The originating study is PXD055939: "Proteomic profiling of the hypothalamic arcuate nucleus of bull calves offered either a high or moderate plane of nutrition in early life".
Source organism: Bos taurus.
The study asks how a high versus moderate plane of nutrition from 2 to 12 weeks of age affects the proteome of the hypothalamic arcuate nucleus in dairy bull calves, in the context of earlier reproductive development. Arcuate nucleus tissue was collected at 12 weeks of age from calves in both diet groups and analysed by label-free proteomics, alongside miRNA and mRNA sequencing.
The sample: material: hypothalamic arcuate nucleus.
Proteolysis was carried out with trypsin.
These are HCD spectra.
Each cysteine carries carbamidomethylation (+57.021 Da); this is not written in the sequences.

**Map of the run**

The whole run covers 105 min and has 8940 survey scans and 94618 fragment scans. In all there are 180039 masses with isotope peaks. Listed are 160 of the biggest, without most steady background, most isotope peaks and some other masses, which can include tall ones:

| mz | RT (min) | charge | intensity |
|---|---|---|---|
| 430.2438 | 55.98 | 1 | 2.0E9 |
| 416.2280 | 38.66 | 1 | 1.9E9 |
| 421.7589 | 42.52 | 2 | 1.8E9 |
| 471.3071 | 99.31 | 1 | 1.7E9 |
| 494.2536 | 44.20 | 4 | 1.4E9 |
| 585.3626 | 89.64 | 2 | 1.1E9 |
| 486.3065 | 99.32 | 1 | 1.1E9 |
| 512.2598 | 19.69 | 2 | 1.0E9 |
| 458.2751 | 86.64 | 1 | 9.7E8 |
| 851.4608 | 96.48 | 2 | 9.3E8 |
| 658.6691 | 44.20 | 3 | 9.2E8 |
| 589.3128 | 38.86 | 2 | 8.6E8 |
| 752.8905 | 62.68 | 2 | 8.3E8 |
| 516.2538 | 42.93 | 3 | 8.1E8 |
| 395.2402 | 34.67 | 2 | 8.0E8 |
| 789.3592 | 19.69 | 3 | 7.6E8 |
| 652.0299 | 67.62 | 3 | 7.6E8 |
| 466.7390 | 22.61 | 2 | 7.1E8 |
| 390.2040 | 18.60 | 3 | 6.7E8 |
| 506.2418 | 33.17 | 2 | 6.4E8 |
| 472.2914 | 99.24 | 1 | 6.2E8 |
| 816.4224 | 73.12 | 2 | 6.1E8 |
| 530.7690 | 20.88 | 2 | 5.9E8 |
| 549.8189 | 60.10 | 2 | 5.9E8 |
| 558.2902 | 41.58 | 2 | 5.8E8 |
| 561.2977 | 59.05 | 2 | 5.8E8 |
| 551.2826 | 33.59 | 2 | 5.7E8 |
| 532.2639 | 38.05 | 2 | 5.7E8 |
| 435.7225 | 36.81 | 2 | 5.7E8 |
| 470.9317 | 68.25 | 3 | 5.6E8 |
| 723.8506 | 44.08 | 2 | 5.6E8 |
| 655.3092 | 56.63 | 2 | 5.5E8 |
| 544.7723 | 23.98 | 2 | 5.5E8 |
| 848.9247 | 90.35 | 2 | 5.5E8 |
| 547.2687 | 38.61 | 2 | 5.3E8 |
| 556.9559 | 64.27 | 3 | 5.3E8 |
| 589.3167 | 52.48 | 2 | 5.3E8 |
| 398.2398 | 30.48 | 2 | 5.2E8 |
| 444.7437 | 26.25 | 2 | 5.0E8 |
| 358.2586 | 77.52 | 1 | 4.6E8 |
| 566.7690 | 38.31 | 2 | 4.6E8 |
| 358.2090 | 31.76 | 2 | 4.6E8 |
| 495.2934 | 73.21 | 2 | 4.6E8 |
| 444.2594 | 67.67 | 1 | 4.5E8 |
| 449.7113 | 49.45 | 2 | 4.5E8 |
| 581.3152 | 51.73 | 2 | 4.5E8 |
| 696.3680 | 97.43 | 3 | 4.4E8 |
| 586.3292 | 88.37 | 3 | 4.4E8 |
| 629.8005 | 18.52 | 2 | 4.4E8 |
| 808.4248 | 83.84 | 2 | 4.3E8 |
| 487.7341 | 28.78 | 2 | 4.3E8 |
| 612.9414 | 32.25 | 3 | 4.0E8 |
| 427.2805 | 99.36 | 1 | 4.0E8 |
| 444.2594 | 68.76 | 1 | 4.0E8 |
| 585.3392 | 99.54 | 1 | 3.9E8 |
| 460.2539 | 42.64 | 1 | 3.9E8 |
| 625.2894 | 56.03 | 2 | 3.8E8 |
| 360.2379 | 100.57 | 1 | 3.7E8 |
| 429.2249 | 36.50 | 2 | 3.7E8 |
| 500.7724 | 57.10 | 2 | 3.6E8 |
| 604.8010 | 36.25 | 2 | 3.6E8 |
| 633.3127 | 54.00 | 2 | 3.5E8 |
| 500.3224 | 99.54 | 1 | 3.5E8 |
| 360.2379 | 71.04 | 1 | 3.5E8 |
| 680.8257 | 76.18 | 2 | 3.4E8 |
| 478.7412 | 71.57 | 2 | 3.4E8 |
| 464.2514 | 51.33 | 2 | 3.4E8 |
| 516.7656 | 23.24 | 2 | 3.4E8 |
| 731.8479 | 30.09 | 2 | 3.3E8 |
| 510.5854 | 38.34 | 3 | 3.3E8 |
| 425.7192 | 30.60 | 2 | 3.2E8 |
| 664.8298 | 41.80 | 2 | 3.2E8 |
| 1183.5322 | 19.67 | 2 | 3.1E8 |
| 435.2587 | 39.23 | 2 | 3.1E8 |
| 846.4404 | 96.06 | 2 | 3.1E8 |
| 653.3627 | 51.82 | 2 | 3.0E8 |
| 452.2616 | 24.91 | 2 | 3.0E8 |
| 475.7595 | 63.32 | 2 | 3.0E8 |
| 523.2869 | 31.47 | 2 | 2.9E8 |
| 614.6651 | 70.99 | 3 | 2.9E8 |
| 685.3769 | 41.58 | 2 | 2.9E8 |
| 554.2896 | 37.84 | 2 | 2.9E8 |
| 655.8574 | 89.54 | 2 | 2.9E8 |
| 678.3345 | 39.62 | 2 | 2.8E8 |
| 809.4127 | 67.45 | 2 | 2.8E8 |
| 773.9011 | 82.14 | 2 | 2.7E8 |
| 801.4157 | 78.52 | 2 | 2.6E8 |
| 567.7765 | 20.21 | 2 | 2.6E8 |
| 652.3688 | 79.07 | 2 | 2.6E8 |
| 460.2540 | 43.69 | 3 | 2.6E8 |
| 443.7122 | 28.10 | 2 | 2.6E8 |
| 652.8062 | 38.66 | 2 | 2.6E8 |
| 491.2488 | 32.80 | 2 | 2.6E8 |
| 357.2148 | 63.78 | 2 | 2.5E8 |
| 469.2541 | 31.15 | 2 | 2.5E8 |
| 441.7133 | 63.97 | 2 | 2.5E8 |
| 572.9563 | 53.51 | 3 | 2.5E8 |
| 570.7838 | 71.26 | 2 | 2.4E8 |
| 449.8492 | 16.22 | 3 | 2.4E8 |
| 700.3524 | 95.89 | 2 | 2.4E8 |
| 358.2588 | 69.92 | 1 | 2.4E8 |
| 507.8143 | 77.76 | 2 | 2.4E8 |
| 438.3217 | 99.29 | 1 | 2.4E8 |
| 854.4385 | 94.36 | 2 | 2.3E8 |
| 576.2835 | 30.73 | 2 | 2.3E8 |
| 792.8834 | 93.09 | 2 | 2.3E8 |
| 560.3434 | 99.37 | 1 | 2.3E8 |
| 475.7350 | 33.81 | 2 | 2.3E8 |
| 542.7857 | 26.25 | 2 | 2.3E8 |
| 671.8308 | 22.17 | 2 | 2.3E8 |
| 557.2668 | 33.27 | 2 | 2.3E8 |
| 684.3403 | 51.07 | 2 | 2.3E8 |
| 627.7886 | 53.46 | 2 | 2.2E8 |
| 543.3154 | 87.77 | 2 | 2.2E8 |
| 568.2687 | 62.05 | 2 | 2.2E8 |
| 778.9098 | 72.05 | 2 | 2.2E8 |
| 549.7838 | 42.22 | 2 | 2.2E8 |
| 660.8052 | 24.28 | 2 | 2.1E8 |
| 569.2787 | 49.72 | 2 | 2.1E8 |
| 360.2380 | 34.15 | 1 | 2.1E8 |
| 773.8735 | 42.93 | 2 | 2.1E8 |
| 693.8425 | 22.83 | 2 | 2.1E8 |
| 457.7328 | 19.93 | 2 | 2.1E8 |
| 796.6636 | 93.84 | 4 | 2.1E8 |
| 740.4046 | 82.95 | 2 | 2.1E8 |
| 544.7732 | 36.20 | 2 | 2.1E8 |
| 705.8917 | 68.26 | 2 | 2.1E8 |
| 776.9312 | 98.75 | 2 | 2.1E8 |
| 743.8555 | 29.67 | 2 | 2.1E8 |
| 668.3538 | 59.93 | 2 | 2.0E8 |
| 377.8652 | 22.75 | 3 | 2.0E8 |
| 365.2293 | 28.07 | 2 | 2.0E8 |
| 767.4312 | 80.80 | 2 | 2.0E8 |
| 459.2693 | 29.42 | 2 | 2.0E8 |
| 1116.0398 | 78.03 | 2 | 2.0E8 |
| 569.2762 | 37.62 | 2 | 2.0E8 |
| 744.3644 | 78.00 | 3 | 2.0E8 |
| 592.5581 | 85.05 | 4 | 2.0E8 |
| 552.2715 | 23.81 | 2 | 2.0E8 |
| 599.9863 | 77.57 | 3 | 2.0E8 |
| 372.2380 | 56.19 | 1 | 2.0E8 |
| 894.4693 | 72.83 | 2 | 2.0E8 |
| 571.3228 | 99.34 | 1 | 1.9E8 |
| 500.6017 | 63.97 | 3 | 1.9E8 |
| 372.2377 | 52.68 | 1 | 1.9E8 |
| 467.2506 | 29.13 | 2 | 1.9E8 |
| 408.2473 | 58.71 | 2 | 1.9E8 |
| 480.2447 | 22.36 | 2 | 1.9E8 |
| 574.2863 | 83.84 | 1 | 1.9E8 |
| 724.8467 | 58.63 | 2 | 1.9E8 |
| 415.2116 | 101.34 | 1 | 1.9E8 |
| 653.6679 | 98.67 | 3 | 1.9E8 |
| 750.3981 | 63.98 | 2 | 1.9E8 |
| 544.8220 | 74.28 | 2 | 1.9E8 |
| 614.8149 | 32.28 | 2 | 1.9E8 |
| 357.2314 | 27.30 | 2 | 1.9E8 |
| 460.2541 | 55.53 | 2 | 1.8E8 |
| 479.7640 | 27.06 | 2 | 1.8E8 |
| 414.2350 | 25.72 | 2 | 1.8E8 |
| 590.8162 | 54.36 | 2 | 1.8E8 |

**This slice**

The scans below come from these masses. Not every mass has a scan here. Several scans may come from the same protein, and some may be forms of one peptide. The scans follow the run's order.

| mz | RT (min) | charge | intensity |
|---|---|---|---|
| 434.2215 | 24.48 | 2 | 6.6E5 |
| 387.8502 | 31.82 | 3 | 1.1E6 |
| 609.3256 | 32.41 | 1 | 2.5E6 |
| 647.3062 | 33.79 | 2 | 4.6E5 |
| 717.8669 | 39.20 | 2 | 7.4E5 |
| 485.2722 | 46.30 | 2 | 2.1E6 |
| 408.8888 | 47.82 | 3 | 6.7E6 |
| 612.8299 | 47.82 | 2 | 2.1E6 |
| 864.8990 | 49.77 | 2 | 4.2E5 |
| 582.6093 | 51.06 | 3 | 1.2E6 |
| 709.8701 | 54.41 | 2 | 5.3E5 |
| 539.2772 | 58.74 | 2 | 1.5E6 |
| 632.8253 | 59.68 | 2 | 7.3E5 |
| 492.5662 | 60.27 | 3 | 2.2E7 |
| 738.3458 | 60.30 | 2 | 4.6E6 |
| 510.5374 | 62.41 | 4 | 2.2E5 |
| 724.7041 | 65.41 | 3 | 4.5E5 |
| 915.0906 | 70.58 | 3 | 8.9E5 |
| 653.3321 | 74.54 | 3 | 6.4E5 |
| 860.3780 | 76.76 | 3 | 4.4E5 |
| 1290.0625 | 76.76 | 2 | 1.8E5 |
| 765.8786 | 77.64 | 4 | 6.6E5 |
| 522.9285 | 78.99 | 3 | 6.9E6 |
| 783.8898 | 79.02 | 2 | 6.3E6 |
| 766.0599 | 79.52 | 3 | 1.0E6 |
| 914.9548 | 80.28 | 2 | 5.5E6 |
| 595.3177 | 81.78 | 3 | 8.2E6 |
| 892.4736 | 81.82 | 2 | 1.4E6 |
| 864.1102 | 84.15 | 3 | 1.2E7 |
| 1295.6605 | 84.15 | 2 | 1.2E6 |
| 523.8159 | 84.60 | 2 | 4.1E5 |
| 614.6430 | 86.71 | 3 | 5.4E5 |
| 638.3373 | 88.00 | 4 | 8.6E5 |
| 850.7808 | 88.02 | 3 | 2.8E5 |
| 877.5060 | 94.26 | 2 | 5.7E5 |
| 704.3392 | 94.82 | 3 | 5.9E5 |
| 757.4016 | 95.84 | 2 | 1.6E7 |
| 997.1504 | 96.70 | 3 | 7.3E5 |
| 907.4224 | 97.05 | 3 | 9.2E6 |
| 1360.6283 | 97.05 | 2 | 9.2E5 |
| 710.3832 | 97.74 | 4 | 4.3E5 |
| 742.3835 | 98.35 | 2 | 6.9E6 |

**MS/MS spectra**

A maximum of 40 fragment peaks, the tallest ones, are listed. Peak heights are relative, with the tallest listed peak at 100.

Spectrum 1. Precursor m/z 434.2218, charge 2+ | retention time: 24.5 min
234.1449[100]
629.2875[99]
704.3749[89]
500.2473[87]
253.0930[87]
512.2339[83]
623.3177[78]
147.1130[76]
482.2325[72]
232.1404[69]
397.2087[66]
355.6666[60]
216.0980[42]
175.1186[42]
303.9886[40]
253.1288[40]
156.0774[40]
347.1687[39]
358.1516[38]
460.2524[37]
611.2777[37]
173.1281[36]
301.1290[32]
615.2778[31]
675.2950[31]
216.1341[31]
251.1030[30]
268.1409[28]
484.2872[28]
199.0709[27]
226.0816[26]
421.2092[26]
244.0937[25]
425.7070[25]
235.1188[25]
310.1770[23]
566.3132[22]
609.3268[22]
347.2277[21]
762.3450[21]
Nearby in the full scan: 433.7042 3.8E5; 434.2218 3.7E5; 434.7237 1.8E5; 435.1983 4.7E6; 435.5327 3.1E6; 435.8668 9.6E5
Ions assigned:
- y1, 147.11
- y2, 234.14
- y3, 347.23
- y4, 484.29
- y6, 704.37
- y2-H2O, 216.13
- precursor-NH3 2+, 425.71
- int GYH, 358.15
Suggested sequence: YGYHISK (prob. 99%)
Source protein: PGM2L1 protein (PGM2L1, A5PKH8)

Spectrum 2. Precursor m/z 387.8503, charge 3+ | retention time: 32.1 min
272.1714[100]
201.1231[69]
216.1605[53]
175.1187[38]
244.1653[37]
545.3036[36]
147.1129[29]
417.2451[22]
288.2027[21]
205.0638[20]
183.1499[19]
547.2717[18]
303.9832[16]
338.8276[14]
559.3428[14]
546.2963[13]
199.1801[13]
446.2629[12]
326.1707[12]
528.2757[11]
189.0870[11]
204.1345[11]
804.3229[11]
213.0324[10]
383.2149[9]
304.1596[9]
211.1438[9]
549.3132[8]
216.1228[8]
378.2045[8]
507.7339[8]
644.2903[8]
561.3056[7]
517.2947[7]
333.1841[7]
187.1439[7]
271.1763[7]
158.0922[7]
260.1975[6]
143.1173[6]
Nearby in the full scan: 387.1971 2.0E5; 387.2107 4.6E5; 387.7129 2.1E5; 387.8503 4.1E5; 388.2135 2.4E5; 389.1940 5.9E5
Ions assigned:
- y1, 147.11
- y6, 644.29
- y7, 804.32
- y9 2+, 507.73
- y9 3+, 338.83
Suggested sequence: FPLCDGSHTK (prob. 90%)
Source protein: CDGSH iron-sulfur domain-containing protein 1 (CISD1, Q3ZBU2)

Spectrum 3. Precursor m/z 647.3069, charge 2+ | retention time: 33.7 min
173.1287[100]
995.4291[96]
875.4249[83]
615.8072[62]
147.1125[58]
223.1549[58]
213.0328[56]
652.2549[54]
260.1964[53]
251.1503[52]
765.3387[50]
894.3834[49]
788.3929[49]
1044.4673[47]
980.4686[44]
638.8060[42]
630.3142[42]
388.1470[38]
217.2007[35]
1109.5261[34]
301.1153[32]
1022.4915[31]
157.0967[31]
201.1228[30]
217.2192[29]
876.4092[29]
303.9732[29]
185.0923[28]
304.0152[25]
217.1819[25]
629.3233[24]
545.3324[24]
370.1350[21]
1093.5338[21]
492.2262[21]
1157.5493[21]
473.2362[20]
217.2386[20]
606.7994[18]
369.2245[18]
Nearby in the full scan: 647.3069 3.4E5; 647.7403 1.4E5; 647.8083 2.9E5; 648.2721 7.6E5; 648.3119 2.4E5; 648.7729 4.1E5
Ions assigned:
- y8, 788.39
- y9, 875.42
- y10, 1022.49
- y11, 1109.53
- b2, 185.09
- a2, 157.10
Suggested sequence: SPSFSSASEAAPR (prob. 90%)
Source protein: Trafficking protein particle complex subunit 12 (TRAPPC12, A6QLC8)
Probable co-eluting peptide: NGETELCMEGR, 2+, precursor 648.27. Ions: b3 301.12, y4 492.23, y5 652.25, y6 765.34, y7 894.38, y8 995.43

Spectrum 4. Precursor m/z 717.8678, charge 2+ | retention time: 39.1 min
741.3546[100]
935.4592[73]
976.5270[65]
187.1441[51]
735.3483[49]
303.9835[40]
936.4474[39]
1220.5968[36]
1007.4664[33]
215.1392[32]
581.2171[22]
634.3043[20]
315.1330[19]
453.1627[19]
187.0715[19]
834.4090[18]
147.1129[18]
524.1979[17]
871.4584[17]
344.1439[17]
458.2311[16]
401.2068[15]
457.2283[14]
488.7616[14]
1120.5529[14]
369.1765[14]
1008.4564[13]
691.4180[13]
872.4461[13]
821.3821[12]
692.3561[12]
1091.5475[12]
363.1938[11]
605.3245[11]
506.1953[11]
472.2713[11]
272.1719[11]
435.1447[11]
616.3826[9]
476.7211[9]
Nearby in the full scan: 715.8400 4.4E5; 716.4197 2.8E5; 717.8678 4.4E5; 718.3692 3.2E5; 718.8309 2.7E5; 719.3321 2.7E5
Ions assigned:
- y2, 272.17
- y5, 634.30
- y6, 735.35
- y7, 834.41
- y8, 935.46
- y10, 1091.55
- y11, 1220.60
- b2, 215.14
- b4, 401.21
- y8-CH4SO, 871.46
- a2, 187.14
Suggested sequence: TIEGVTVTSQM(ox)PR (prob. 99%)
Source protein: AP-3 complex subunit mu-2 (AP3M2, E1B763)
Probable co-eluting peptide: ADQLADESLESTR, 2+, precursor 717.84. Ions: b2 187.07, b3 315.13, y5 605.32, y6 692.36, y9 1007.47, y10 1120.55

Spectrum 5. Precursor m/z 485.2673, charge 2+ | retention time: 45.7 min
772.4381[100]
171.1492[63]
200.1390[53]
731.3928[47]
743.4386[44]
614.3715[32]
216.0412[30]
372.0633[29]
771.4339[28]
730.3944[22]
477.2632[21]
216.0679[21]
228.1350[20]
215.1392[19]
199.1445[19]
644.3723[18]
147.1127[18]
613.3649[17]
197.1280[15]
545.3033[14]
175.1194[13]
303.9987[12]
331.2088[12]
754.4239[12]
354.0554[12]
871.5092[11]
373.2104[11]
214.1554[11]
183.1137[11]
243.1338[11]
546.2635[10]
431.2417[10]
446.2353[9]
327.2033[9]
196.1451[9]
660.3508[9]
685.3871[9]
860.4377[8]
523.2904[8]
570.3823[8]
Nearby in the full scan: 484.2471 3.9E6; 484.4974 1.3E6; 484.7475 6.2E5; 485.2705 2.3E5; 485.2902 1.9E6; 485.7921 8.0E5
Ions assigned: -
Suggested sequence: no confident match

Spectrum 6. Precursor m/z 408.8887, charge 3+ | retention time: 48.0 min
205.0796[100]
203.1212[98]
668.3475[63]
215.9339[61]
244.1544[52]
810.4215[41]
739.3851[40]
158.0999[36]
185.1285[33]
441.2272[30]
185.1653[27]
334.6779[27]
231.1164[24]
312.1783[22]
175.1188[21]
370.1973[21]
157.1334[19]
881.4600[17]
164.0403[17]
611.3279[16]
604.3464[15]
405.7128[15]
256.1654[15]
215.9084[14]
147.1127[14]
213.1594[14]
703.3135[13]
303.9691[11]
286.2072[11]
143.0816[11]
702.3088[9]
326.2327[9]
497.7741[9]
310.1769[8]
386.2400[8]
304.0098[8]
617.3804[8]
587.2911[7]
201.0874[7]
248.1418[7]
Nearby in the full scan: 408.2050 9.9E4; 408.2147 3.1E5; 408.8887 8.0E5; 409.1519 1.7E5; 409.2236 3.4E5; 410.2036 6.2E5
Ions assigned:
- y1, 175.12
- y2, 312.18
- y5, 611.33
- y6, 668.35
- y6 2+, 334.68
- y7, 739.39
- y7 2+, 370.20
- y8, 810.42
- y8 2+, 405.71
- y9, 881.46
- y10 2+, 497.77
- b2, 231.12
- a2, 203.12
- int AA, 143.08
- int LA-CO, 157.13
- int LA, 185.13
- int VL-CO, 185.17
- int VL, 213.16
- int LAA, 256.17
Suggested sequence: MVLAAAGGLEHR (prob. 99%)
Source protein: Cytochrome b-c1 complex subunit 1, mitochondrial (UQCRC1, P31800)

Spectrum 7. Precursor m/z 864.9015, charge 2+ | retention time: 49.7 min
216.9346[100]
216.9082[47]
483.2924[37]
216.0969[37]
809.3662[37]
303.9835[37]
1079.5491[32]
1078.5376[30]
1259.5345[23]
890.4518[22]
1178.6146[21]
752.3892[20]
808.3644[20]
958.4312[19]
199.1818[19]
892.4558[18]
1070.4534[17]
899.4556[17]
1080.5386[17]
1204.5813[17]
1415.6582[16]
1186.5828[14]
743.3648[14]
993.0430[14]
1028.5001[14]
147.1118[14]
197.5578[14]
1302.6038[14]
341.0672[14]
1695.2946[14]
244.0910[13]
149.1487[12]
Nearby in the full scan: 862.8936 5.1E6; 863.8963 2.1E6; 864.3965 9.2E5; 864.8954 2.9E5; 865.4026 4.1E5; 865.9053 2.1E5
Ions assigned: -
Suggested sequence: no reliable match

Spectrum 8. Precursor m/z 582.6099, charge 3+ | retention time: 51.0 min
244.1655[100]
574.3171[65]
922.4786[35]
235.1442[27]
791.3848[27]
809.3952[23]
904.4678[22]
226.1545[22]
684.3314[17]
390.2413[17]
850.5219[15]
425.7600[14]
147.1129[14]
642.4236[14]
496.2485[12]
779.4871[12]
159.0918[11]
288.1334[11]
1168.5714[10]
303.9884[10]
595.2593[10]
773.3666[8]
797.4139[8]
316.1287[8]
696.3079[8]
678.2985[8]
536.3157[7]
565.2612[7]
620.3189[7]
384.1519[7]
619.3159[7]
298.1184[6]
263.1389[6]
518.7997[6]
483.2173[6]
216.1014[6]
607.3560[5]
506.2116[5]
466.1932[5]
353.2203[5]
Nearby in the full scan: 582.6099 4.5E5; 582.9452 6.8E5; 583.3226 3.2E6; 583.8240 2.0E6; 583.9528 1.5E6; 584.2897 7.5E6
Ions assigned:
- y1, 147.11
- y4, 496.25
- y6, 684.33
- y7, 797.41
- b2, 263.14
- a2, 235.14
- W immonium, 159.09
Suggested sequence: VYWEN(deam)GAQITSPHDK (prob. 80%)
Source protein: PGM2L1 protein (PGM2L1, A5PKH8), if the peptide is right

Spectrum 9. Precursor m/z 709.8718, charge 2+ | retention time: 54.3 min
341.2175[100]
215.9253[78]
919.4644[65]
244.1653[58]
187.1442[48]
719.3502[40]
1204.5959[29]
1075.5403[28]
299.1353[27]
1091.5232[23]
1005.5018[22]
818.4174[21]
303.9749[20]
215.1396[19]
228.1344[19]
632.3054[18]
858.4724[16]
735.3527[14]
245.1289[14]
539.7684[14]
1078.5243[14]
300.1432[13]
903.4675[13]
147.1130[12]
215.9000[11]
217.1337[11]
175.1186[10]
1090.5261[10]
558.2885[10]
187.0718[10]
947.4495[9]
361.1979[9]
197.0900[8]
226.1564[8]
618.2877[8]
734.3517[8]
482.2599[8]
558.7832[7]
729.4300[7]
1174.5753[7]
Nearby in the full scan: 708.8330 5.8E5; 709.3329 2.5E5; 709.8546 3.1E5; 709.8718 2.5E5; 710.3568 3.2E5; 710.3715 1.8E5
Relative to scan 4, this peptide measures about 15.99 Da lighter. The peaks in common include scan 4's b2. Moved by the same mass: scan 4's y6 to 719.35, y7 to 818.42, y8 to 919.46, y11 to 1204.60.
Ions assigned:
- y1, 175.12
- y6, 719.35
- y7, 818.42
- y8, 919.46
- y11, 1204.60
- b2, 215.14
- b5-H2O, 482.26
- a2, 187.14
Suggested sequence: TIEGVTVTSQMPR (prob. 99%)
Source protein: AP-3 complex subunit mu-2 (AP3M2, E1B763)
Probable co-eluting peptide: ADVQM(ox)EFIQPPK, 2+, precursor 709.85. Ions: y1 147.11, b2 187.07, y2 244.17, y3 341.22, y6 729.43, y7 858.47, y8 1005.50

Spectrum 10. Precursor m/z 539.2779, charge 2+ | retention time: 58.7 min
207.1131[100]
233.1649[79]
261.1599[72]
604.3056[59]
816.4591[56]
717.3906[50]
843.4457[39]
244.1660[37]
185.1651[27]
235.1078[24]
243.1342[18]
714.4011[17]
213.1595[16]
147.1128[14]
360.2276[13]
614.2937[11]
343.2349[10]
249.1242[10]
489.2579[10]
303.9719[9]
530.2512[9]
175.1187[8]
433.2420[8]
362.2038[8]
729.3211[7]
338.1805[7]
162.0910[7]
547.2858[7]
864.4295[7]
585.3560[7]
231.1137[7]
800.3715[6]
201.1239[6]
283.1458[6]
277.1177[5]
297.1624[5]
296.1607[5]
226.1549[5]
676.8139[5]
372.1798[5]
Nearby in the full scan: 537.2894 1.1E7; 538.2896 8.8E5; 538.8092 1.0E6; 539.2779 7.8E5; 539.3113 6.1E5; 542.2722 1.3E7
Ions assigned:
- y1, 147.11
- y2, 244.17
- y3, 343.23
- y5, 585.36
- y6, 714.40
- y7, 843.45
- b2, 235.11
- y2-H2O, 226.15
- a2, 207.11
- int EEL, 372.18
Suggested sequence: SFEELEVPK (prob. 99%)
Source protein: Phosphorylase b kinase regulatory subunit (PHKB, A0ABI0NLX4)

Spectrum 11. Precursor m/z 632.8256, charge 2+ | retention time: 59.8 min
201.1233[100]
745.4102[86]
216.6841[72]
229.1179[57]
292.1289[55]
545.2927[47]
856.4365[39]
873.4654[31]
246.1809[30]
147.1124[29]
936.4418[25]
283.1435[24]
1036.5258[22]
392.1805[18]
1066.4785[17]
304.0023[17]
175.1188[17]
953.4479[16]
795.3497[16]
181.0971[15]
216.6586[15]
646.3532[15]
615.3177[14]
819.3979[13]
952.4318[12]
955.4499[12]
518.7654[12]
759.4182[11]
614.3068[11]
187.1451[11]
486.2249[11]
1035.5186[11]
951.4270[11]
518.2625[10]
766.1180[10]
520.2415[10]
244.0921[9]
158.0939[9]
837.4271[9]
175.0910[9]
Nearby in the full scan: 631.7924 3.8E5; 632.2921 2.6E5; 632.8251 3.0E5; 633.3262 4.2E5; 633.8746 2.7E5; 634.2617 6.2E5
Ions assigned:
- y1, 147.11
- y2, 246.18
- y5, 545.29
- y7, 745.41
- y8, 873.47
- y9, 1036.53
- y9 2+, 518.77
- b2, 229.12
- b3, 392.18
- b4, 520.24
- y6-H2O, 614.31
- y8-NH3, 856.44
- b5-H2O, 615.32
- a2, 201.12
- int YQ, 292.13
Suggested sequence: DLYQLSPSDVK (prob. 99%)
Source protein: Phosphorylase b kinase regulatory subunit (PHKB, A0ABI0NLX4)

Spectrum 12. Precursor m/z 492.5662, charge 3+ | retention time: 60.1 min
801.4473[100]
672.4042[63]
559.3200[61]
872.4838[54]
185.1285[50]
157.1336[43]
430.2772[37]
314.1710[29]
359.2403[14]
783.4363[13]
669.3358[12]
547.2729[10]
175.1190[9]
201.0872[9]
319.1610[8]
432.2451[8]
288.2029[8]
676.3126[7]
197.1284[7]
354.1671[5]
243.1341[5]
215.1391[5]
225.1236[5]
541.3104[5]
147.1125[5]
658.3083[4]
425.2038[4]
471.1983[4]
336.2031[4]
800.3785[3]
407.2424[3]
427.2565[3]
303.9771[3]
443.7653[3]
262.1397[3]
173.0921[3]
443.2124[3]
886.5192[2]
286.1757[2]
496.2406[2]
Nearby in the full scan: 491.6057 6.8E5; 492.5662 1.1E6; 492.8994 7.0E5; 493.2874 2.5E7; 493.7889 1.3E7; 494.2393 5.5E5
Ions assigned:
- y1, 147.11
- y2, 262.14
- y3, 319.16
- y4, 432.25
- y5, 547.27
- y6, 676.31
- b3, 336.20
- b4, 407.24
- b6, 669.34
- b7, 800.38
- y6-H2O, 658.31
Suggested sequence: VVHAFDMEDLGDK (prob. 90%)
Source protein: CDGSH iron-sulfur domain-containing protein 1 (CISD1, Q3ZBU2)
Probable co-eluting peptide: LAELEAALR, 2+, precursor 493.29. Ions: y1 175.12, b2 185.13, y2 288.20, b3 314.17, y3 359.24, b4 427.26, y4 430.28, y5 559.32, y6 672.40, y7 801.45, y8 872.48

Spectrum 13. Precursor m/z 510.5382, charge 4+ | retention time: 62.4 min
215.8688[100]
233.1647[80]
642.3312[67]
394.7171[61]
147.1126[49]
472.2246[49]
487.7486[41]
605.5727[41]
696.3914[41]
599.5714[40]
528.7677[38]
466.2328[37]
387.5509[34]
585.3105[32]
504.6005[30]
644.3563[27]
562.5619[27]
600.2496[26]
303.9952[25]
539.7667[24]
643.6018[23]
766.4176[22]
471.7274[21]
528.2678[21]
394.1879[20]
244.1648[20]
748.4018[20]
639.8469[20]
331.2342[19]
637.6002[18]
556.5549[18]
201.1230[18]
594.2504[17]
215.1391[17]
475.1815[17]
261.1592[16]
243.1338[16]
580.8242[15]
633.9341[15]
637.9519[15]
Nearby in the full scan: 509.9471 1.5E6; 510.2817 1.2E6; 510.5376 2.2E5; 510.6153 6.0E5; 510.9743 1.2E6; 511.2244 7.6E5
Ions assigned:
- y1, 147.11
- y2, 244.16
- y12 2+, 580.82
- y12 3+, 387.55
- b2, 243.13
- b7, 766.42
- b7-H2O, 748.40
- a2, 215.14
Suggested sequence: EISHSIVLPAAVSSAHPVPK (prob. 90%)
Source protein: Methionine aminopeptidase (METAP1D, A0A3Q1NID4)

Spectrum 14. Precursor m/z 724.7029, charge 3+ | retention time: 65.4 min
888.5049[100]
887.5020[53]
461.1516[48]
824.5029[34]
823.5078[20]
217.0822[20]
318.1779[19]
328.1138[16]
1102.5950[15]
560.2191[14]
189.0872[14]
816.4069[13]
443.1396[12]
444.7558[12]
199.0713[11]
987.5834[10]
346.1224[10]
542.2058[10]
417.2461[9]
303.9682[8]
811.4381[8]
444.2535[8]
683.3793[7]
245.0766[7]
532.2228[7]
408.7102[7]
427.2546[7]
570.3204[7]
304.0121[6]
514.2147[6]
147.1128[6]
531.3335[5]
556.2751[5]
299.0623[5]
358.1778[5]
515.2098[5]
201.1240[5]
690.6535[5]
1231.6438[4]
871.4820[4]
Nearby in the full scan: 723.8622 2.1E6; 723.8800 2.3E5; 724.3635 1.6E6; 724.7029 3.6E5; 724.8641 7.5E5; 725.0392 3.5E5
Ions assigned:
- y1, 147.11
- y7, 816.41
- y7 2+, 408.71
- b6, 683.38
- b7, 811.44
- b10-NH3 2+, 556.28
- a3, 358.18
Suggested sequence: NRDLAIQLGM(ox)LDPAEKDEK (prob. 60%)
Source protein: Peroxiredoxin-6 (PRDX6, O77834), if the peptide is right
Probable co-eluting peptide: DTEDVPM(ox)ILVGNK, 2+, precursor 723.86. Ions: b2 217.08, y3 318.18, b3 346.12, y4 417.25, b4 461.15, b5 560.22, y8 887.50

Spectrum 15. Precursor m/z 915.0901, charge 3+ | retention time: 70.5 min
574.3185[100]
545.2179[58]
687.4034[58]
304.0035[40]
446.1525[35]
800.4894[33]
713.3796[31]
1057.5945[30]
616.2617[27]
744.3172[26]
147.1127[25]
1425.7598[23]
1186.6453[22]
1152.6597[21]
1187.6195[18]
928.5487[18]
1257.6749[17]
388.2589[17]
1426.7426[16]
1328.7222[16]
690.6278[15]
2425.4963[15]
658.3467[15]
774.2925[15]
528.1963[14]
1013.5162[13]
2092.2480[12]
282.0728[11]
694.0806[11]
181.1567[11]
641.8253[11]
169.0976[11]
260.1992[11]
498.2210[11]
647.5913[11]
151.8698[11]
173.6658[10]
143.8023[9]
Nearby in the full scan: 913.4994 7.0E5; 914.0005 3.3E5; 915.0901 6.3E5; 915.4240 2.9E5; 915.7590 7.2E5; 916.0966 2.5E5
Ions assigned:
- y1, 147.11
- y2, 260.20
- y3, 388.26
- y5, 574.32
- y6, 687.40
- y7, 800.49
- y8, 928.55
- y9, 1057.59
- y10, 1186.65
- y11, 1257.67
- y12, 1328.72
- y13, 1425.76
- y13 2+, 713.38
- b4, 446.15
- b5, 545.22
- b6, 616.26
- b7, 744.32
- b5-NH3, 528.20
- int PA, 169.10
- int PAAEE, 498.22
Suggested sequence: DSDQVAQGDGEESPAAEEQLLGEQIK (prob. 99%)
Source protein: Protein transport protein Sec31A (SEC31A, A0AAA9SZZ0)

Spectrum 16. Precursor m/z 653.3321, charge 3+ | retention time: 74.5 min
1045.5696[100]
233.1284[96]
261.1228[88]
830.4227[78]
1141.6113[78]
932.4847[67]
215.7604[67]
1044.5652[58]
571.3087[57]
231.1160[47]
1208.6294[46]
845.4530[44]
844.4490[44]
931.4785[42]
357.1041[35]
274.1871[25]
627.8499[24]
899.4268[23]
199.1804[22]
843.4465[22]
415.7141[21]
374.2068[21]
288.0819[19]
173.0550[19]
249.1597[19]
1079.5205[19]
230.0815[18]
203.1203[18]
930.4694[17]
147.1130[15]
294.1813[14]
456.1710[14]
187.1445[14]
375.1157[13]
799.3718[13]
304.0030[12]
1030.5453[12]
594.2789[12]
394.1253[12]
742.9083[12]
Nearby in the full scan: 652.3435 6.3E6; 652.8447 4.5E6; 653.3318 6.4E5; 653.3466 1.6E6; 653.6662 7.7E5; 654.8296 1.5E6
Ions assigned:
- y1, 147.11
- y7, 830.42
- y7 2+, 415.71
- y9, 1044.57
- y10, 1141.61
- y10 2+, 571.31
- y11 2+, 627.85
- y13 2+, 742.91
- b2, 173.06
- b3, 288.08
- b4, 375.12
- b4-H2O, 357.10
- b5-H2O, 456.17
- b8-H2O, 799.37
Suggested sequence: N(deam)GDSVMVLPTIPEEEAKK (prob. 98%)
Source protein: Peroxiredoxin-6 (PRDX6, O77834)

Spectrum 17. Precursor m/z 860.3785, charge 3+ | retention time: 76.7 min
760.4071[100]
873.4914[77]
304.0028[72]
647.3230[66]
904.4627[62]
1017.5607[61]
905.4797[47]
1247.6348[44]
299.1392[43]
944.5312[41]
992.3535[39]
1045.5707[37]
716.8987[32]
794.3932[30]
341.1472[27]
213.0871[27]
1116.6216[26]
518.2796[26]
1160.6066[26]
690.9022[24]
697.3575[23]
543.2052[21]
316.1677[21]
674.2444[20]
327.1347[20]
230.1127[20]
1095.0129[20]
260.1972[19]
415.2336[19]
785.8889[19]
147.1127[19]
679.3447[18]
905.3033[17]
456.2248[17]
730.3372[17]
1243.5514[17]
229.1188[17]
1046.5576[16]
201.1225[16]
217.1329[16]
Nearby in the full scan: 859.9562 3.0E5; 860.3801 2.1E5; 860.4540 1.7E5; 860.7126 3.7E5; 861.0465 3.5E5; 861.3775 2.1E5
Ions assigned:
- y1, 147.11
- y2, 260.20
- y4, 518.28
- y5, 647.32
- y6, 760.41
- y7, 873.49
- y8, 944.53
- y9, 1045.57
- y10, 1160.61
- y11, 1247.63
- y14 2+, 794.39
- b2, 327.13
- b5, 674.24
- b7, 905.30
- b8, 992.35
- y12-H2O 2+, 679.34
- y14-NH3 2+, 785.89
- a2, 299.14
- int PD, 213.09
- int PDQ, 341.15
- int PDQSD, 543.21
Suggested sequence: YYAEM(ox)CASPDQSDTALLEEELK (prob. 99%)
Source protein: PGM2L1 protein (PGM2L1, A5PKH8)

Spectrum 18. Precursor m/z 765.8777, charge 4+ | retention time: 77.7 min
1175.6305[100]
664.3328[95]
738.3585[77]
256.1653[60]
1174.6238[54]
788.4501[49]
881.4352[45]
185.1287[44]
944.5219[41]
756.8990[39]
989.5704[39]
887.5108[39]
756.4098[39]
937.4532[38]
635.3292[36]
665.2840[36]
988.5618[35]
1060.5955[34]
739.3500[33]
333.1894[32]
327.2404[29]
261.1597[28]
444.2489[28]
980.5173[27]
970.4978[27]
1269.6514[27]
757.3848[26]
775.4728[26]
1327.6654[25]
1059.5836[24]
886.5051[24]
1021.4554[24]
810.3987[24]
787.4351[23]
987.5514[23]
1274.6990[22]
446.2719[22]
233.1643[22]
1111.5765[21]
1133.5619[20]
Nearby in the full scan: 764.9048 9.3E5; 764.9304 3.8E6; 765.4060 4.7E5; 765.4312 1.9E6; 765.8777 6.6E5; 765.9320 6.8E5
Ions assigned: -
Suggested sequence: unknown

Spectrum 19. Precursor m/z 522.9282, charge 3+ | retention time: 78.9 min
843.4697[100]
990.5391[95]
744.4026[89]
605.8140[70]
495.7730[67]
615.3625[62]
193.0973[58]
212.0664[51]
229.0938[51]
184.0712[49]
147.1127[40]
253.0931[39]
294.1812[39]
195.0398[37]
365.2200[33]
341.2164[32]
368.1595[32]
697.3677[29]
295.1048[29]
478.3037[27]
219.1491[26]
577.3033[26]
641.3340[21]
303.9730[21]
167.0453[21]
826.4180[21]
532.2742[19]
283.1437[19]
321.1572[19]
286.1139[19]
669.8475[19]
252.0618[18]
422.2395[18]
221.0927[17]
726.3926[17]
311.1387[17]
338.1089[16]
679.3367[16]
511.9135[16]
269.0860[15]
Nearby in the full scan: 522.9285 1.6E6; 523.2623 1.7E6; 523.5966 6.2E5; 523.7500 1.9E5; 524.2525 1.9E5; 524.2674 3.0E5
Ions assigned:
- y1, 147.11
- y2, 294.18
- y3, 365.22
- y4, 478.30
- y5, 615.36
- y6, 744.40
- y7, 843.47
- y7 2+, 422.24
- y8, 990.54
- y8 2+, 495.77
- y9 2+, 577.30
- y10 2+, 605.81
- y11 2+, 641.33
- y12 2+, 669.85
- b2, 229.09
- b3, 286.11
- y6-H2O, 726.39
- b2-NH3, 212.07
- b3-NH3, 269.09
- int GY-CO, 193.10
- int GY, 221.09
- int YF-CO, 283.14
- int YF, 311.14
- int GYF, 368.16
Suggested sequence: NNGAGYFVEHLAFK (prob. 99%)
Source protein: Cytochrome b-c1 complex subunit 1, mitochondrial (UQCRC1, P31800)

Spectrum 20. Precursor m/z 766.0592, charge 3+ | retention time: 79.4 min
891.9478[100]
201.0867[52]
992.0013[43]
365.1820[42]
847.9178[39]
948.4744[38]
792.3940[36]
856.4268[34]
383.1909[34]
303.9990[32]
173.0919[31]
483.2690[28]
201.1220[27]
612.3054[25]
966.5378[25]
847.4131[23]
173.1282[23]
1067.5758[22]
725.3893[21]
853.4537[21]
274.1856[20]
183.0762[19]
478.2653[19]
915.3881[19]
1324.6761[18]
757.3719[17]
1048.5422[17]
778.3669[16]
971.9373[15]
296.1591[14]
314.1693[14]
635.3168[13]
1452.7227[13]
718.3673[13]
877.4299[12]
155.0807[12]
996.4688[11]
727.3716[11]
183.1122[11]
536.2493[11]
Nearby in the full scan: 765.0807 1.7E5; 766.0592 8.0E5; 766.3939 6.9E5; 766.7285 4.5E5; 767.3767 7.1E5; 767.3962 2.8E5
Ions assigned:
- y4, 483.27
- y5, 612.31
- y6, 725.39
- y7, 853.45
- y8, 966.54
- y9, 1067.58
- y11, 1324.68
- y12, 1452.72
- y13 2+, 792.39
- y14 2+, 856.43
- y15 2+, 891.95
- y16 2+, 948.47
- y17 2+, 992.00
- y18 2+, 1048.54
- b2, 201.09
- b3, 314.17
- y2-NH3, 201.12
- y12-NH3 2+, 718.37
- y14-H2O 2+, 847.41
- y14-NH3 2+, 847.92
- b2-H2O, 183.08
- b3-H2O, 296.16
- b4-H2O, 383.19
- a2, 173.09
Suggested sequence: EALSLAQMQEQTLQLEHQAK (prob. 99%)
Source protein: ATPase family AAA domain-containing protein 3 (ATAD3, A7YWC4)

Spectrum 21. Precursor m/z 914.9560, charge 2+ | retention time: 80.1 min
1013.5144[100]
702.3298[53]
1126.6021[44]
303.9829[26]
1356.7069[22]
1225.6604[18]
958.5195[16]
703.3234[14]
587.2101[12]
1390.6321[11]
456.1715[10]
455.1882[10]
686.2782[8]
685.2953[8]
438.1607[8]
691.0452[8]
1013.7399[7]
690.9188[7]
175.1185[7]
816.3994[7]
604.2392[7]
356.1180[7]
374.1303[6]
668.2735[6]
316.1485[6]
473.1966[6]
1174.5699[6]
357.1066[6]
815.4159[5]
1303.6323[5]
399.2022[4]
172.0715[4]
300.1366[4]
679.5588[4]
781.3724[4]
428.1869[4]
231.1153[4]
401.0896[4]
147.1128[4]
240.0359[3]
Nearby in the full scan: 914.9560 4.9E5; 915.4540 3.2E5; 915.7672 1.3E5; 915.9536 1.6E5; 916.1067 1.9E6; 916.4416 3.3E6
Ions assigned:
- y1, 147.11
- y6, 702.33
- y7, 815.42
- y9, 1013.51
- y10, 1126.60
- y11, 1225.66
- y12, 1356.71
- b2, 172.07
- b4, 374.13
- b5, 473.20
- b6, 604.24
- b8, 816.40
- b4-H2O, 356.12
- b4-NH3, 357.11
- b5-H2O, 455.19
- b5-NH3, 456.17
- b6-NH3, 587.21
- b7-H2O, 685.30
- b7-NH3, 686.28
- int VM, 231.12
Suggested sequence: NGDSVMVLPTIPEEEAK (prob. 99%)
Source protein: Peroxiredoxin-6 (PRDX6, O77834)

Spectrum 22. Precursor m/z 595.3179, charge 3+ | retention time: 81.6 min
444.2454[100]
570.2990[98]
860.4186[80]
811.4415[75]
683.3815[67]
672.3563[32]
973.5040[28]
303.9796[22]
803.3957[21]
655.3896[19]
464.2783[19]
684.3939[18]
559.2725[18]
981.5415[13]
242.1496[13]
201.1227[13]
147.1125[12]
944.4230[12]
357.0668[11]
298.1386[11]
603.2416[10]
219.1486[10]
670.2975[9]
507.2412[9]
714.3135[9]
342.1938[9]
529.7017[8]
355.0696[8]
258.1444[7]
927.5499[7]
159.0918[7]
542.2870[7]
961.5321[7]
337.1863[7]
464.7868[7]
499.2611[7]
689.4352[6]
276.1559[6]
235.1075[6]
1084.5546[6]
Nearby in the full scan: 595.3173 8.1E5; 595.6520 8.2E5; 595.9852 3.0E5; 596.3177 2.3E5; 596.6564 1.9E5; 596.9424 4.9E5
Ions assigned:
- y1, 147.11
- y2, 276.16
- y4, 444.25
- y5, 559.27
- y6, 672.36
- y7, 803.40
- y8, 860.42
- y9, 973.50
- b4, 499.26
- b5, 570.30
- b6, 683.38
- b6 2+, 342.19
- b7, 811.44
- b9, 981.54
- y2-H2O, 258.14
- a6, 655.39
- int IQ, 242.15
- int PAE, 298.14
Suggested sequence: NRDLAIQLGMLDPAEK (prob. 99%)
Source protein: Peroxiredoxin-6 (PRDX6, O77834)

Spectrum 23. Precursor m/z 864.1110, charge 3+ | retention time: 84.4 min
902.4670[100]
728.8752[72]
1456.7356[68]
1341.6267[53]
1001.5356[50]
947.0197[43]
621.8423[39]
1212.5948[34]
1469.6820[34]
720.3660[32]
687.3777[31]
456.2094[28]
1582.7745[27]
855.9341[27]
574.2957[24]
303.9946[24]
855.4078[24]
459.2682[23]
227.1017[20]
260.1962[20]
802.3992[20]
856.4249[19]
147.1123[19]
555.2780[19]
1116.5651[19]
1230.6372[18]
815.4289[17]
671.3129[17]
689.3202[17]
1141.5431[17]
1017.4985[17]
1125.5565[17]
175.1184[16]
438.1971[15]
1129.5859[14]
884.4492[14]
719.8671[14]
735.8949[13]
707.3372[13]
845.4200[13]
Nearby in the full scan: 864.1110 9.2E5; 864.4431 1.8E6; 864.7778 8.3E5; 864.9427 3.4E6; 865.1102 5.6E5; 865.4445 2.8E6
Ions assigned:
- y1, 175.12
- y4, 459.27
- y5, 574.30
- y6, 687.38
- y7, 815.43
- y8, 902.47
- y9, 1001.54
- y10, 1129.59
- y11, 1230.64
- y13, 1456.74
- y13 2+, 728.88
- b7, 707.34
- y8-H2O, 884.45
- y13-H2O 2+, 719.87
- y13-NH3 2+, 720.37
- b7-H2O, 689.32
- b8-H2O, 802.40
- b10-H2O, 1017.50
- b11-H2O, 1116.57
- int PE, 227.10
- int PETQ, 456.21
- int PETQV, 555.28
Suggested sequence: TATYAQALQSVPETQVSQLDNGLR (prob. 90%)
Source protein: Cytochrome b-c1 complex subunit 1, mitochondrial (UQCRC1, P31800)

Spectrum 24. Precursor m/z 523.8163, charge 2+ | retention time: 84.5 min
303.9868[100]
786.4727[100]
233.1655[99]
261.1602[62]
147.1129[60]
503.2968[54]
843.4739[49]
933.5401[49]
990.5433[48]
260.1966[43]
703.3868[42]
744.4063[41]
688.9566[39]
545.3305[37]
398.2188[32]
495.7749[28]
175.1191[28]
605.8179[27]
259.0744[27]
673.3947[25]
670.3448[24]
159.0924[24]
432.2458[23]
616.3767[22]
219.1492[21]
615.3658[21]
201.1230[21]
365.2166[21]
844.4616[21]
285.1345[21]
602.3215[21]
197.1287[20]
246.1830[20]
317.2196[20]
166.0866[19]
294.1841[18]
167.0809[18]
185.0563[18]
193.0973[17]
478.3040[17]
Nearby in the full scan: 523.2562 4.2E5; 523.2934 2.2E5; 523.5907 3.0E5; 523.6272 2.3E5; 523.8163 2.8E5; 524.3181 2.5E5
Ions assigned:
- y1, 147.11
- y2, 260.20
- y4, 432.25
- y5, 545.33
- y6, 673.39
- y7, 786.47
- y8, 933.54
- b2, 261.16
- a2, 233.17
Suggested sequence: IFLQIGDIK (prob. 99%)
Source protein: Trafficking protein particle complex subunit 12 (TRAPPC12, A6QLC8)

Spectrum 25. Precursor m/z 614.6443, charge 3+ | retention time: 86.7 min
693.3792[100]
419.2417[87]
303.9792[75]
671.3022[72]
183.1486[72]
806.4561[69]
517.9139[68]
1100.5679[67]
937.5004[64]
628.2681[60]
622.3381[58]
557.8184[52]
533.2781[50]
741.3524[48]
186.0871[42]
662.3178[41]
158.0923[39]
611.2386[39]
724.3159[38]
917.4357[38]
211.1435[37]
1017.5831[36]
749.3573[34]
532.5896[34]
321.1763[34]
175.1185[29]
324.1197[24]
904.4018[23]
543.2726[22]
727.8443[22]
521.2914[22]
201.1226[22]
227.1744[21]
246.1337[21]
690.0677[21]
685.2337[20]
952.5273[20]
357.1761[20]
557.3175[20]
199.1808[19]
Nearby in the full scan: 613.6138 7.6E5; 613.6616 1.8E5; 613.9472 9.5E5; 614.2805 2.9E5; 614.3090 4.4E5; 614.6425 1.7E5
Ions assigned:
- y3, 321.18
- y5, 521.29
- y6, 622.34
- y7, 693.38
- y8, 806.46
- y9, 937.50
- y10, 1100.57
- b2, 186.09
- b6, 628.27
- b7, 741.35
- b6-NH3, 611.24
- a2, 158.09
- int TV, 201.12
Suggested sequence: NADVNNIYMLATTVSSK picked at isotope +1 (prob. 99%)
Source protein: PGM2L1 protein (PGM2L1, A5PKH8)

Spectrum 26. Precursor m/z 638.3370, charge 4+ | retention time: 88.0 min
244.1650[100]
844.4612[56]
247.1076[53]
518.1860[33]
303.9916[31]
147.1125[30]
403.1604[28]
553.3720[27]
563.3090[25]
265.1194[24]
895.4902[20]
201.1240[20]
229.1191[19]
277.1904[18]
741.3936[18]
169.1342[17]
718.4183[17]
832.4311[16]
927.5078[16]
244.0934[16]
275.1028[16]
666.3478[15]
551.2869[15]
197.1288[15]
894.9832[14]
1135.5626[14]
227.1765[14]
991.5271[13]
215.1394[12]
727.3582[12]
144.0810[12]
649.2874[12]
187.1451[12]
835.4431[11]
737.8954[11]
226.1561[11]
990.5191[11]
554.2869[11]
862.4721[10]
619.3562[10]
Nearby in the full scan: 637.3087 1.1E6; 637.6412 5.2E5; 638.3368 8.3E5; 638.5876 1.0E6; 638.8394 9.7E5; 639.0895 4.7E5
Ions assigned:
- y1, 147.11
- y2, 244.17
- y5, 553.37
- y5 2+, 277.19
- y15 2+, 844.46
- y15 3+, 563.31
- y16 2+, 894.98
- b5, 649.29
- y2-H2O, 226.16
- b2-H2O, 275.10
- b3-H2O, 403.16
- b4-H2O, 518.19
- a2, 265.12
- int PV-CO, 169.13
- int LT-CO, 187.15
- int PV, 197.13
- int DL-CO, 201.12
- int LT, 215.14
- int LL, 227.18
- int DL, 229.12
- int QD, 244.09
- y16 2+ isotope, 895.49
Suggested sequence: EYQDLLTPVLHHTTEGYPVIPK (prob. 90%)
Source protein: Phosphorylase b kinase regulatory subunit (PHKB, A0ABI0NLX4)

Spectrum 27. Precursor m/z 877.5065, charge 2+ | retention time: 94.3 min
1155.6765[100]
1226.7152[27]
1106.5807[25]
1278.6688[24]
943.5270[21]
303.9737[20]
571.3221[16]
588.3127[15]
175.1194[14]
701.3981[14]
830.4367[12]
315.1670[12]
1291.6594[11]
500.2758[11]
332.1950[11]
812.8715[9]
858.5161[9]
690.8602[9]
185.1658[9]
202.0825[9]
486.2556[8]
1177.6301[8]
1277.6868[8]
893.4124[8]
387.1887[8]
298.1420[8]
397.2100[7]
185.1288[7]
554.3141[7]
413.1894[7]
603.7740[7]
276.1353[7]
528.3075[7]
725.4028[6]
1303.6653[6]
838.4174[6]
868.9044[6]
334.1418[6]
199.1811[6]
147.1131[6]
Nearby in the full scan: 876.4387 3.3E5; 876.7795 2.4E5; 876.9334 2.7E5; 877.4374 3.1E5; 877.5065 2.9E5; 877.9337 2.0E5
Ions assigned:
- y1, 147.11
- y3, 332.20
- y8, 858.52
- y11, 1155.68
- y12, 1226.72
- b5, 528.31
- y3-NH3, 315.17
- b4-H2O, 397.21
- a2, 185.17
- int DSLA, 387.19
Suggested sequence: LVDSLAPSITNVLVQGK (prob. 90%)
Source protein: Phosphorylase b kinase regulatory subunit (PHKB, A0ABI0NLX4)
Probable co-eluting peptide: DAFQNAYLELGGLGER, 2+, precursor 876.93. Ions: y1 175.12, b3 334.14, y6 588.31, y7 701.40, y8 830.44, y9 943.53, y11 1177.63

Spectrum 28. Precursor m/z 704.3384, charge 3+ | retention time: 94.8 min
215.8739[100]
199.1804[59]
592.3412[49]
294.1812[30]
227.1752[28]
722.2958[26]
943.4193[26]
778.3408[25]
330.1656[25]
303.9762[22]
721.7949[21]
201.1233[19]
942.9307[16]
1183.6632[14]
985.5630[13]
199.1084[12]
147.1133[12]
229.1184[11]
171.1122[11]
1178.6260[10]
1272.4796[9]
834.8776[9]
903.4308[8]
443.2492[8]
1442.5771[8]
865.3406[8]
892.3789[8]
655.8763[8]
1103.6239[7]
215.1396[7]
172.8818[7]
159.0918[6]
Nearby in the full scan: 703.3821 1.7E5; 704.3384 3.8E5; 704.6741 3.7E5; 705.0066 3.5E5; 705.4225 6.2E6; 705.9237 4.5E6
Ions assigned:
- y1, 147.11
- y2, 294.18
- y7, 865.34
- y10, 1272.48
- y12, 1442.58
- y12 2+, 721.79
- y13 2+, 778.34
- y14 2+, 834.88
- y15 2+, 892.38
- y16 2+, 942.93
- b2, 227.18
- b4, 443.25
- a2, 199.18
- int LTD, 330.17
- y12 2+ isotope, 722.30
Suggested sequence: LLTDILGIEDYHGDM(ox)DFK (prob. 99%)
Source protein: Polyribonucleotide nucleotidyltransferase 1, mitochondrial (PNPT1, A0AAA9T7E7)

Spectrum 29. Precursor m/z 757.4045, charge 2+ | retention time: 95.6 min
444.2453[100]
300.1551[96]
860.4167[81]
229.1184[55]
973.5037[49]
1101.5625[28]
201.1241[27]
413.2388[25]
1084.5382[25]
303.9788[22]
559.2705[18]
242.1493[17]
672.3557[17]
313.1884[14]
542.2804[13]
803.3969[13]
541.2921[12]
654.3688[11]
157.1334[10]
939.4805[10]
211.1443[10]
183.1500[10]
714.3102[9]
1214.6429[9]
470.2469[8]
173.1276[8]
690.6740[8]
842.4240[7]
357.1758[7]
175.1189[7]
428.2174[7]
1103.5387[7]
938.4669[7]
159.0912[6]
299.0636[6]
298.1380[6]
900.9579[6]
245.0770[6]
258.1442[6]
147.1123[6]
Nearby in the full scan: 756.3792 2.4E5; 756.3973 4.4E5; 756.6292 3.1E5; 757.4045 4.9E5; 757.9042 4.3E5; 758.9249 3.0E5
Against scan 22, the neutral mass is about 270.14 Da lighter. Shared peaks include scan 22's y1, y4, y5, y6, y7, y8 and y9. Moved by the same mass: that scan's b4 to 229.12 (b2 here), b5 to 300.16 (b3 here), b6 to 413.24 (b4 here), b7 to 541.29 (b5 here).
Ions assigned:
- y1, 147.11
- y4, 444.25
- y5, 559.27
- y6, 672.36
- y7, 803.40
- y8, 860.42
- y9, 973.50
- y10, 1101.56
- y11, 1214.64
- b2, 229.12
- b3, 300.16
- b4, 413.24
- b5, 541.29
- y2-H2O, 258.14
- y10-NH3, 1084.54
- y10-H2O 2+, 542.28
- a2, 201.12
- int IQ, 242.15
- int PAE, 298.14
- int AIQ, 313.19
Suggested sequence: DLAIQLGMLDPAEK (prob. 90%)
Source protein: Peroxiredoxin-6 (PRDX6, O77834)

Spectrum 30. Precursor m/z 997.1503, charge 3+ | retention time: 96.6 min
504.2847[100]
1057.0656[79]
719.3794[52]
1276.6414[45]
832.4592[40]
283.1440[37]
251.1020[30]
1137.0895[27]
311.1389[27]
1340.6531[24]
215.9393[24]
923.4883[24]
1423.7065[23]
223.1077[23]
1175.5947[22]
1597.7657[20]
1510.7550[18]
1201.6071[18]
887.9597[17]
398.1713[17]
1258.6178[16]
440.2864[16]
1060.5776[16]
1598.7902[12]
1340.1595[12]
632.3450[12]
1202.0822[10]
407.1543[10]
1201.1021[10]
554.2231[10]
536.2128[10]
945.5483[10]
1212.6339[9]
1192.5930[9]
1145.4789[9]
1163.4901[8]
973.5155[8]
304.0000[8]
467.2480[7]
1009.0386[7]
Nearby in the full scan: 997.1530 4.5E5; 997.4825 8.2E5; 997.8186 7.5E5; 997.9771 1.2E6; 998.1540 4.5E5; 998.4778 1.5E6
Ions assigned:
- y7 2+, 467.25
- y15 2+, 887.96
- y16 2+, 923.49
- y19 2+, 1057.07
- y20 2+, 1137.09
- y21 2+, 1201.10
- y22 2+, 1258.62
- y23 2+, 1340.16
- b2, 311.14
- y21-NH3 2+, 1192.59
- a2, 283.14
- int YDQ, 407.15
- int FYDQ, 554.22
- y21 2+ isotope, 1201.61
- y23 2+ isotope, 1340.65
Suggested sequence: YFYDQCPAVAGFGPIEQLPDYNRIR (prob. 90%)
Source protein: Cytochrome b-c1 complex subunit 1, mitochondrial (UQCRC1, P31800)
Probable co-eluting peptide: SYFSSFTDDIISQPM(ox)LK, 2+, precursor 997.98. Ions: b2 251.10, b3 398.17, y4 504.28, y5 632.35, y6 719.38, y7 832.46, y8 945.55, y9 1060.58, b10 1163.49, y10 1175.59, y11 1276.64, y12 1423.71, y13 1510.76

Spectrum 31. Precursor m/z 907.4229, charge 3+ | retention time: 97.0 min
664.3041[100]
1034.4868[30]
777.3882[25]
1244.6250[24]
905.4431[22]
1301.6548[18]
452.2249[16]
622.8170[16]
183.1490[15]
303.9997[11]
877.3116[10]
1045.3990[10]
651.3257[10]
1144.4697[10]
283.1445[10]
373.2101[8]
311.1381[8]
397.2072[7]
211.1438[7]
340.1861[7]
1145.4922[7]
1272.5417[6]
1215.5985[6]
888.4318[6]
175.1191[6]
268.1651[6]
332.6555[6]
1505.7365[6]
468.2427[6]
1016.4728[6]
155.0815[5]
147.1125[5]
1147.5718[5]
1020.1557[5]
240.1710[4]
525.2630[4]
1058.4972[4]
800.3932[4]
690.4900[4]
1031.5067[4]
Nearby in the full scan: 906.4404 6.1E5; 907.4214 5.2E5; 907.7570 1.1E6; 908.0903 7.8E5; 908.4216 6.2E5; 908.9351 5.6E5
Ions assigned:
- y1, 175.12
- y3, 452.22
- y5, 664.30
- y5 2+, 332.66
- y6, 777.39
- y7, 905.44
- y8, 1034.49
- y9, 1147.57
- y10, 1244.63
- y10 2+, 622.82
- y11, 1301.65
- y11 2+, 651.33
- y13, 1505.74
- b2, 311.14
- b6, 877.31
- b8, 1045.40
- b9, 1144.47
- b11, 1272.54
- y8-H2O, 1016.47
- a2, 283.14
- int GP, 155.08
- int PI-CO, 183.15
- int PI, 211.14
- int PAV, 268.17
- int PIE, 340.19
- int GPIE, 397.21
- int PIEQ, 468.24
Suggested sequence: YFYDQCPAVAGFGPIEQLPDYNR (prob. 99%)
Source protein: Cytochrome b-c1 complex subunit 1, mitochondrial (UQCRC1, P31800)

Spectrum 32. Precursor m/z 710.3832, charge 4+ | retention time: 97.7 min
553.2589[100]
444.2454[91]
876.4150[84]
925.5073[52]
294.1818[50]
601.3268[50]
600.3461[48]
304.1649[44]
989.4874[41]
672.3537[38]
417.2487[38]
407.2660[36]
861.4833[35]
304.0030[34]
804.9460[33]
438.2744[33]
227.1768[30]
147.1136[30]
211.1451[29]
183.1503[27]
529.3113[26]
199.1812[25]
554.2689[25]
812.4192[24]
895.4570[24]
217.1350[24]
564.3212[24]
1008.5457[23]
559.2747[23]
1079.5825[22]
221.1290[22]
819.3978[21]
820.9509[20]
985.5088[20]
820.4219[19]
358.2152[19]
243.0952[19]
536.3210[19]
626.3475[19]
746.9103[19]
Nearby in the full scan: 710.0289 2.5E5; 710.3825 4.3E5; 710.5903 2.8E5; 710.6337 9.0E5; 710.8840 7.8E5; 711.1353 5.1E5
Relative to scan 22, this peptide measures about 1054.57 Da heavier. The peaks in common include scan 22's y1, y4, y5 and y6.
Ions assigned:
- y1, 147.11
- y4, 444.25
- y5, 559.27
- y6, 672.35
- y7, 819.40
- y8, 876.42
- y9, 989.49
- b2, 211.15
- b3, 358.22
- b14 2+, 804.95
- b15 2+, 861.48
- b16 2+, 925.51
- y8-CH4SO, 812.42
- a2, 183.15
Suggested sequence: LPFPIIDDKNRDLAIQLGM(ox)LDPAEK (prob. 90%)
Source protein: Peroxiredoxin-6 (PRDX6, O77834)

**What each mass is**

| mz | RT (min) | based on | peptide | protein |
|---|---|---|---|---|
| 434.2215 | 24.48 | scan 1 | YGYHISK | PGM2L1 |
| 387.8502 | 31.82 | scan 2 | FPLCDGSHTK | CISD1 |
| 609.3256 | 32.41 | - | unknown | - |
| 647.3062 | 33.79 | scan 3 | SPSFSSASEAAPR | TRAPPC12 |
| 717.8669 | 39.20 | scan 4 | TIEGVTVTSQM(ox)PR | AP3M2 |
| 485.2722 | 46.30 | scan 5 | unknown | - |
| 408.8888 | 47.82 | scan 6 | MVLAAAGGLEHR | UQCRC1 |
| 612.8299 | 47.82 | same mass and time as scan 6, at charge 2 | MVLAAAGGLEHR | UQCRC1 |
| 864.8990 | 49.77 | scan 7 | unknown | - |
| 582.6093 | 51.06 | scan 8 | VYWEN(deam)GAQITSPHDK (uncertain) | PGM2L1, if the peptide is right |
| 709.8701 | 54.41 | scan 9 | TIEGVTVTSQMPR | AP3M2 |
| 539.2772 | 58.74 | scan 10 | SFEELEVPK | PHKB |
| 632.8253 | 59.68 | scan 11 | DLYQLSPSDVK | PHKB |
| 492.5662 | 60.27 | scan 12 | VVHAFDMEDLGDK | CISD1 |
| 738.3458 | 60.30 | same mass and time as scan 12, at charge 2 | VVHAFDMEDLGDK | CISD1 |
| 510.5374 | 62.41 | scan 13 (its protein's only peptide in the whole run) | EISHSIVLPAAVSSAHPVPK | METAP1D (rests on one peptide) |
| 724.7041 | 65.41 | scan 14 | NRDLAIQLGM(ox)LDPAEKDEK (uncertain) | PRDX6, if the peptide is right |
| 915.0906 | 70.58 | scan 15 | DSDQVAQGDGEESPAAEEQLLGEQIK | SEC31A |
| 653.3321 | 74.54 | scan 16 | N(deam)GDSVMVLPTIPEEEAKK | PRDX6 |
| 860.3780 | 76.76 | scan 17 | YYAEM(ox)CASPDQSDTALLEEELK | PGM2L1 |
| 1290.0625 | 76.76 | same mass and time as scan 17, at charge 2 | YYAEM(ox)CASPDQSDTALLEEELK | PGM2L1 |
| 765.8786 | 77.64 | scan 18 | unknown | - |
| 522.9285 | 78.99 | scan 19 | NNGAGYFVEHLAFK | UQCRC1 |
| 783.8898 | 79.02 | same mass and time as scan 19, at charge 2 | NNGAGYFVEHLAFK | UQCRC1 |
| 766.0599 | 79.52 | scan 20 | EALSLAQMQEQTLQLEHQAK | ATAD3 |
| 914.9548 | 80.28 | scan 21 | NGDSVMVLPTIPEEEAK | PRDX6 |
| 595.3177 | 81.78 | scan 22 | NRDLAIQLGMLDPAEK | PRDX6 |
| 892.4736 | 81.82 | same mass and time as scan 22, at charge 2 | NRDLAIQLGMLDPAEK | PRDX6 |
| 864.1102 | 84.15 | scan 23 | TATYAQALQSVPETQVSQLDNGLR | UQCRC1 |
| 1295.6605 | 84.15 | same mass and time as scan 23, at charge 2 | TATYAQALQSVPETQVSQLDNGLR | UQCRC1 |
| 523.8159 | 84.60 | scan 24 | IFLQIGDIK | TRAPPC12 |
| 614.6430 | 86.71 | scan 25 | NADVNNIYMLATTVSSK picked at isotope +1 | PGM2L1 |
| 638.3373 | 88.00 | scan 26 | EYQDLLTPVLHHTTEGYPVIPK | PHKB |
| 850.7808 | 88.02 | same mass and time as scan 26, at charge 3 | EYQDLLTPVLHHTTEGYPVIPK | PHKB |
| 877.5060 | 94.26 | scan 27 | LVDSLAPSITNVLVQGK | PHKB |
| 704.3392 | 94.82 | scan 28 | LLTDILGIEDYHGDM(ox)DFK | PNPT1 |
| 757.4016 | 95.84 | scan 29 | DLAIQLGMLDPAEK | PRDX6 |
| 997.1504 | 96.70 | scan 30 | YFYDQCPAVAGFGPIEQLPDYNRIR | UQCRC1 |
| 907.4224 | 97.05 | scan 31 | YFYDQCPAVAGFGPIEQLPDYNR | UQCRC1 |
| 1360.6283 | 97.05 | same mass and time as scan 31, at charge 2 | YFYDQCPAVAGFGPIEQLPDYNR | UQCRC1 |
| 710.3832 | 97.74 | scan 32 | LPFPIIDDKNRDLAIQLGM(ox)LDPAEK | PRDX6 |
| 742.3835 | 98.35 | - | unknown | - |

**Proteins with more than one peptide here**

- Scans 1, 17 and 25: 3 peptides of PGM2L1 protein (PGM2L1, A5PKH8). These scans cover residues 376-392, 482-488 and 578-599 of its 622 residues. Scan 8 may belong here too.
- Scans 2 and 12: 2 peptides of CDGSH iron-sulfur domain-containing protein 1 (CISD1, Q3ZBU2). These scans cover residues 54-66 and 78-87 of its 106 residues.
- Scans 3 and 24: 2 peptides of Trafficking protein particle complex subunit 12 (TRAPPC12, A6QLC8). These scans cover residues 223-235 and 643-651 of its 789 residues.
- Scans 6, 19, 23, 30 and 31: 5 peptides of Cytochrome b-c1 complex subunit 1, mitochondrial (UQCRC1, P31800). These scans cover residues 35-58, 86-99, 229-240 and 448-472 of its 480 residues.
- Scans 10, 11, 26 and 27: 4 peptides of Phosphorylase b kinase regulatory subunit (PHKB, A0ABI0NLX4). These scans cover residues 369-390, 666-674, 774-790 and 880-890 of its 1075 residues.
- Scans 16, 21, 22, 29 and 32: 5 peptides of Peroxiredoxin-6 (PRDX6, O77834). These scans cover residues 98-122 and 183-200 of its 224 residues. Scan 14 may belong here too.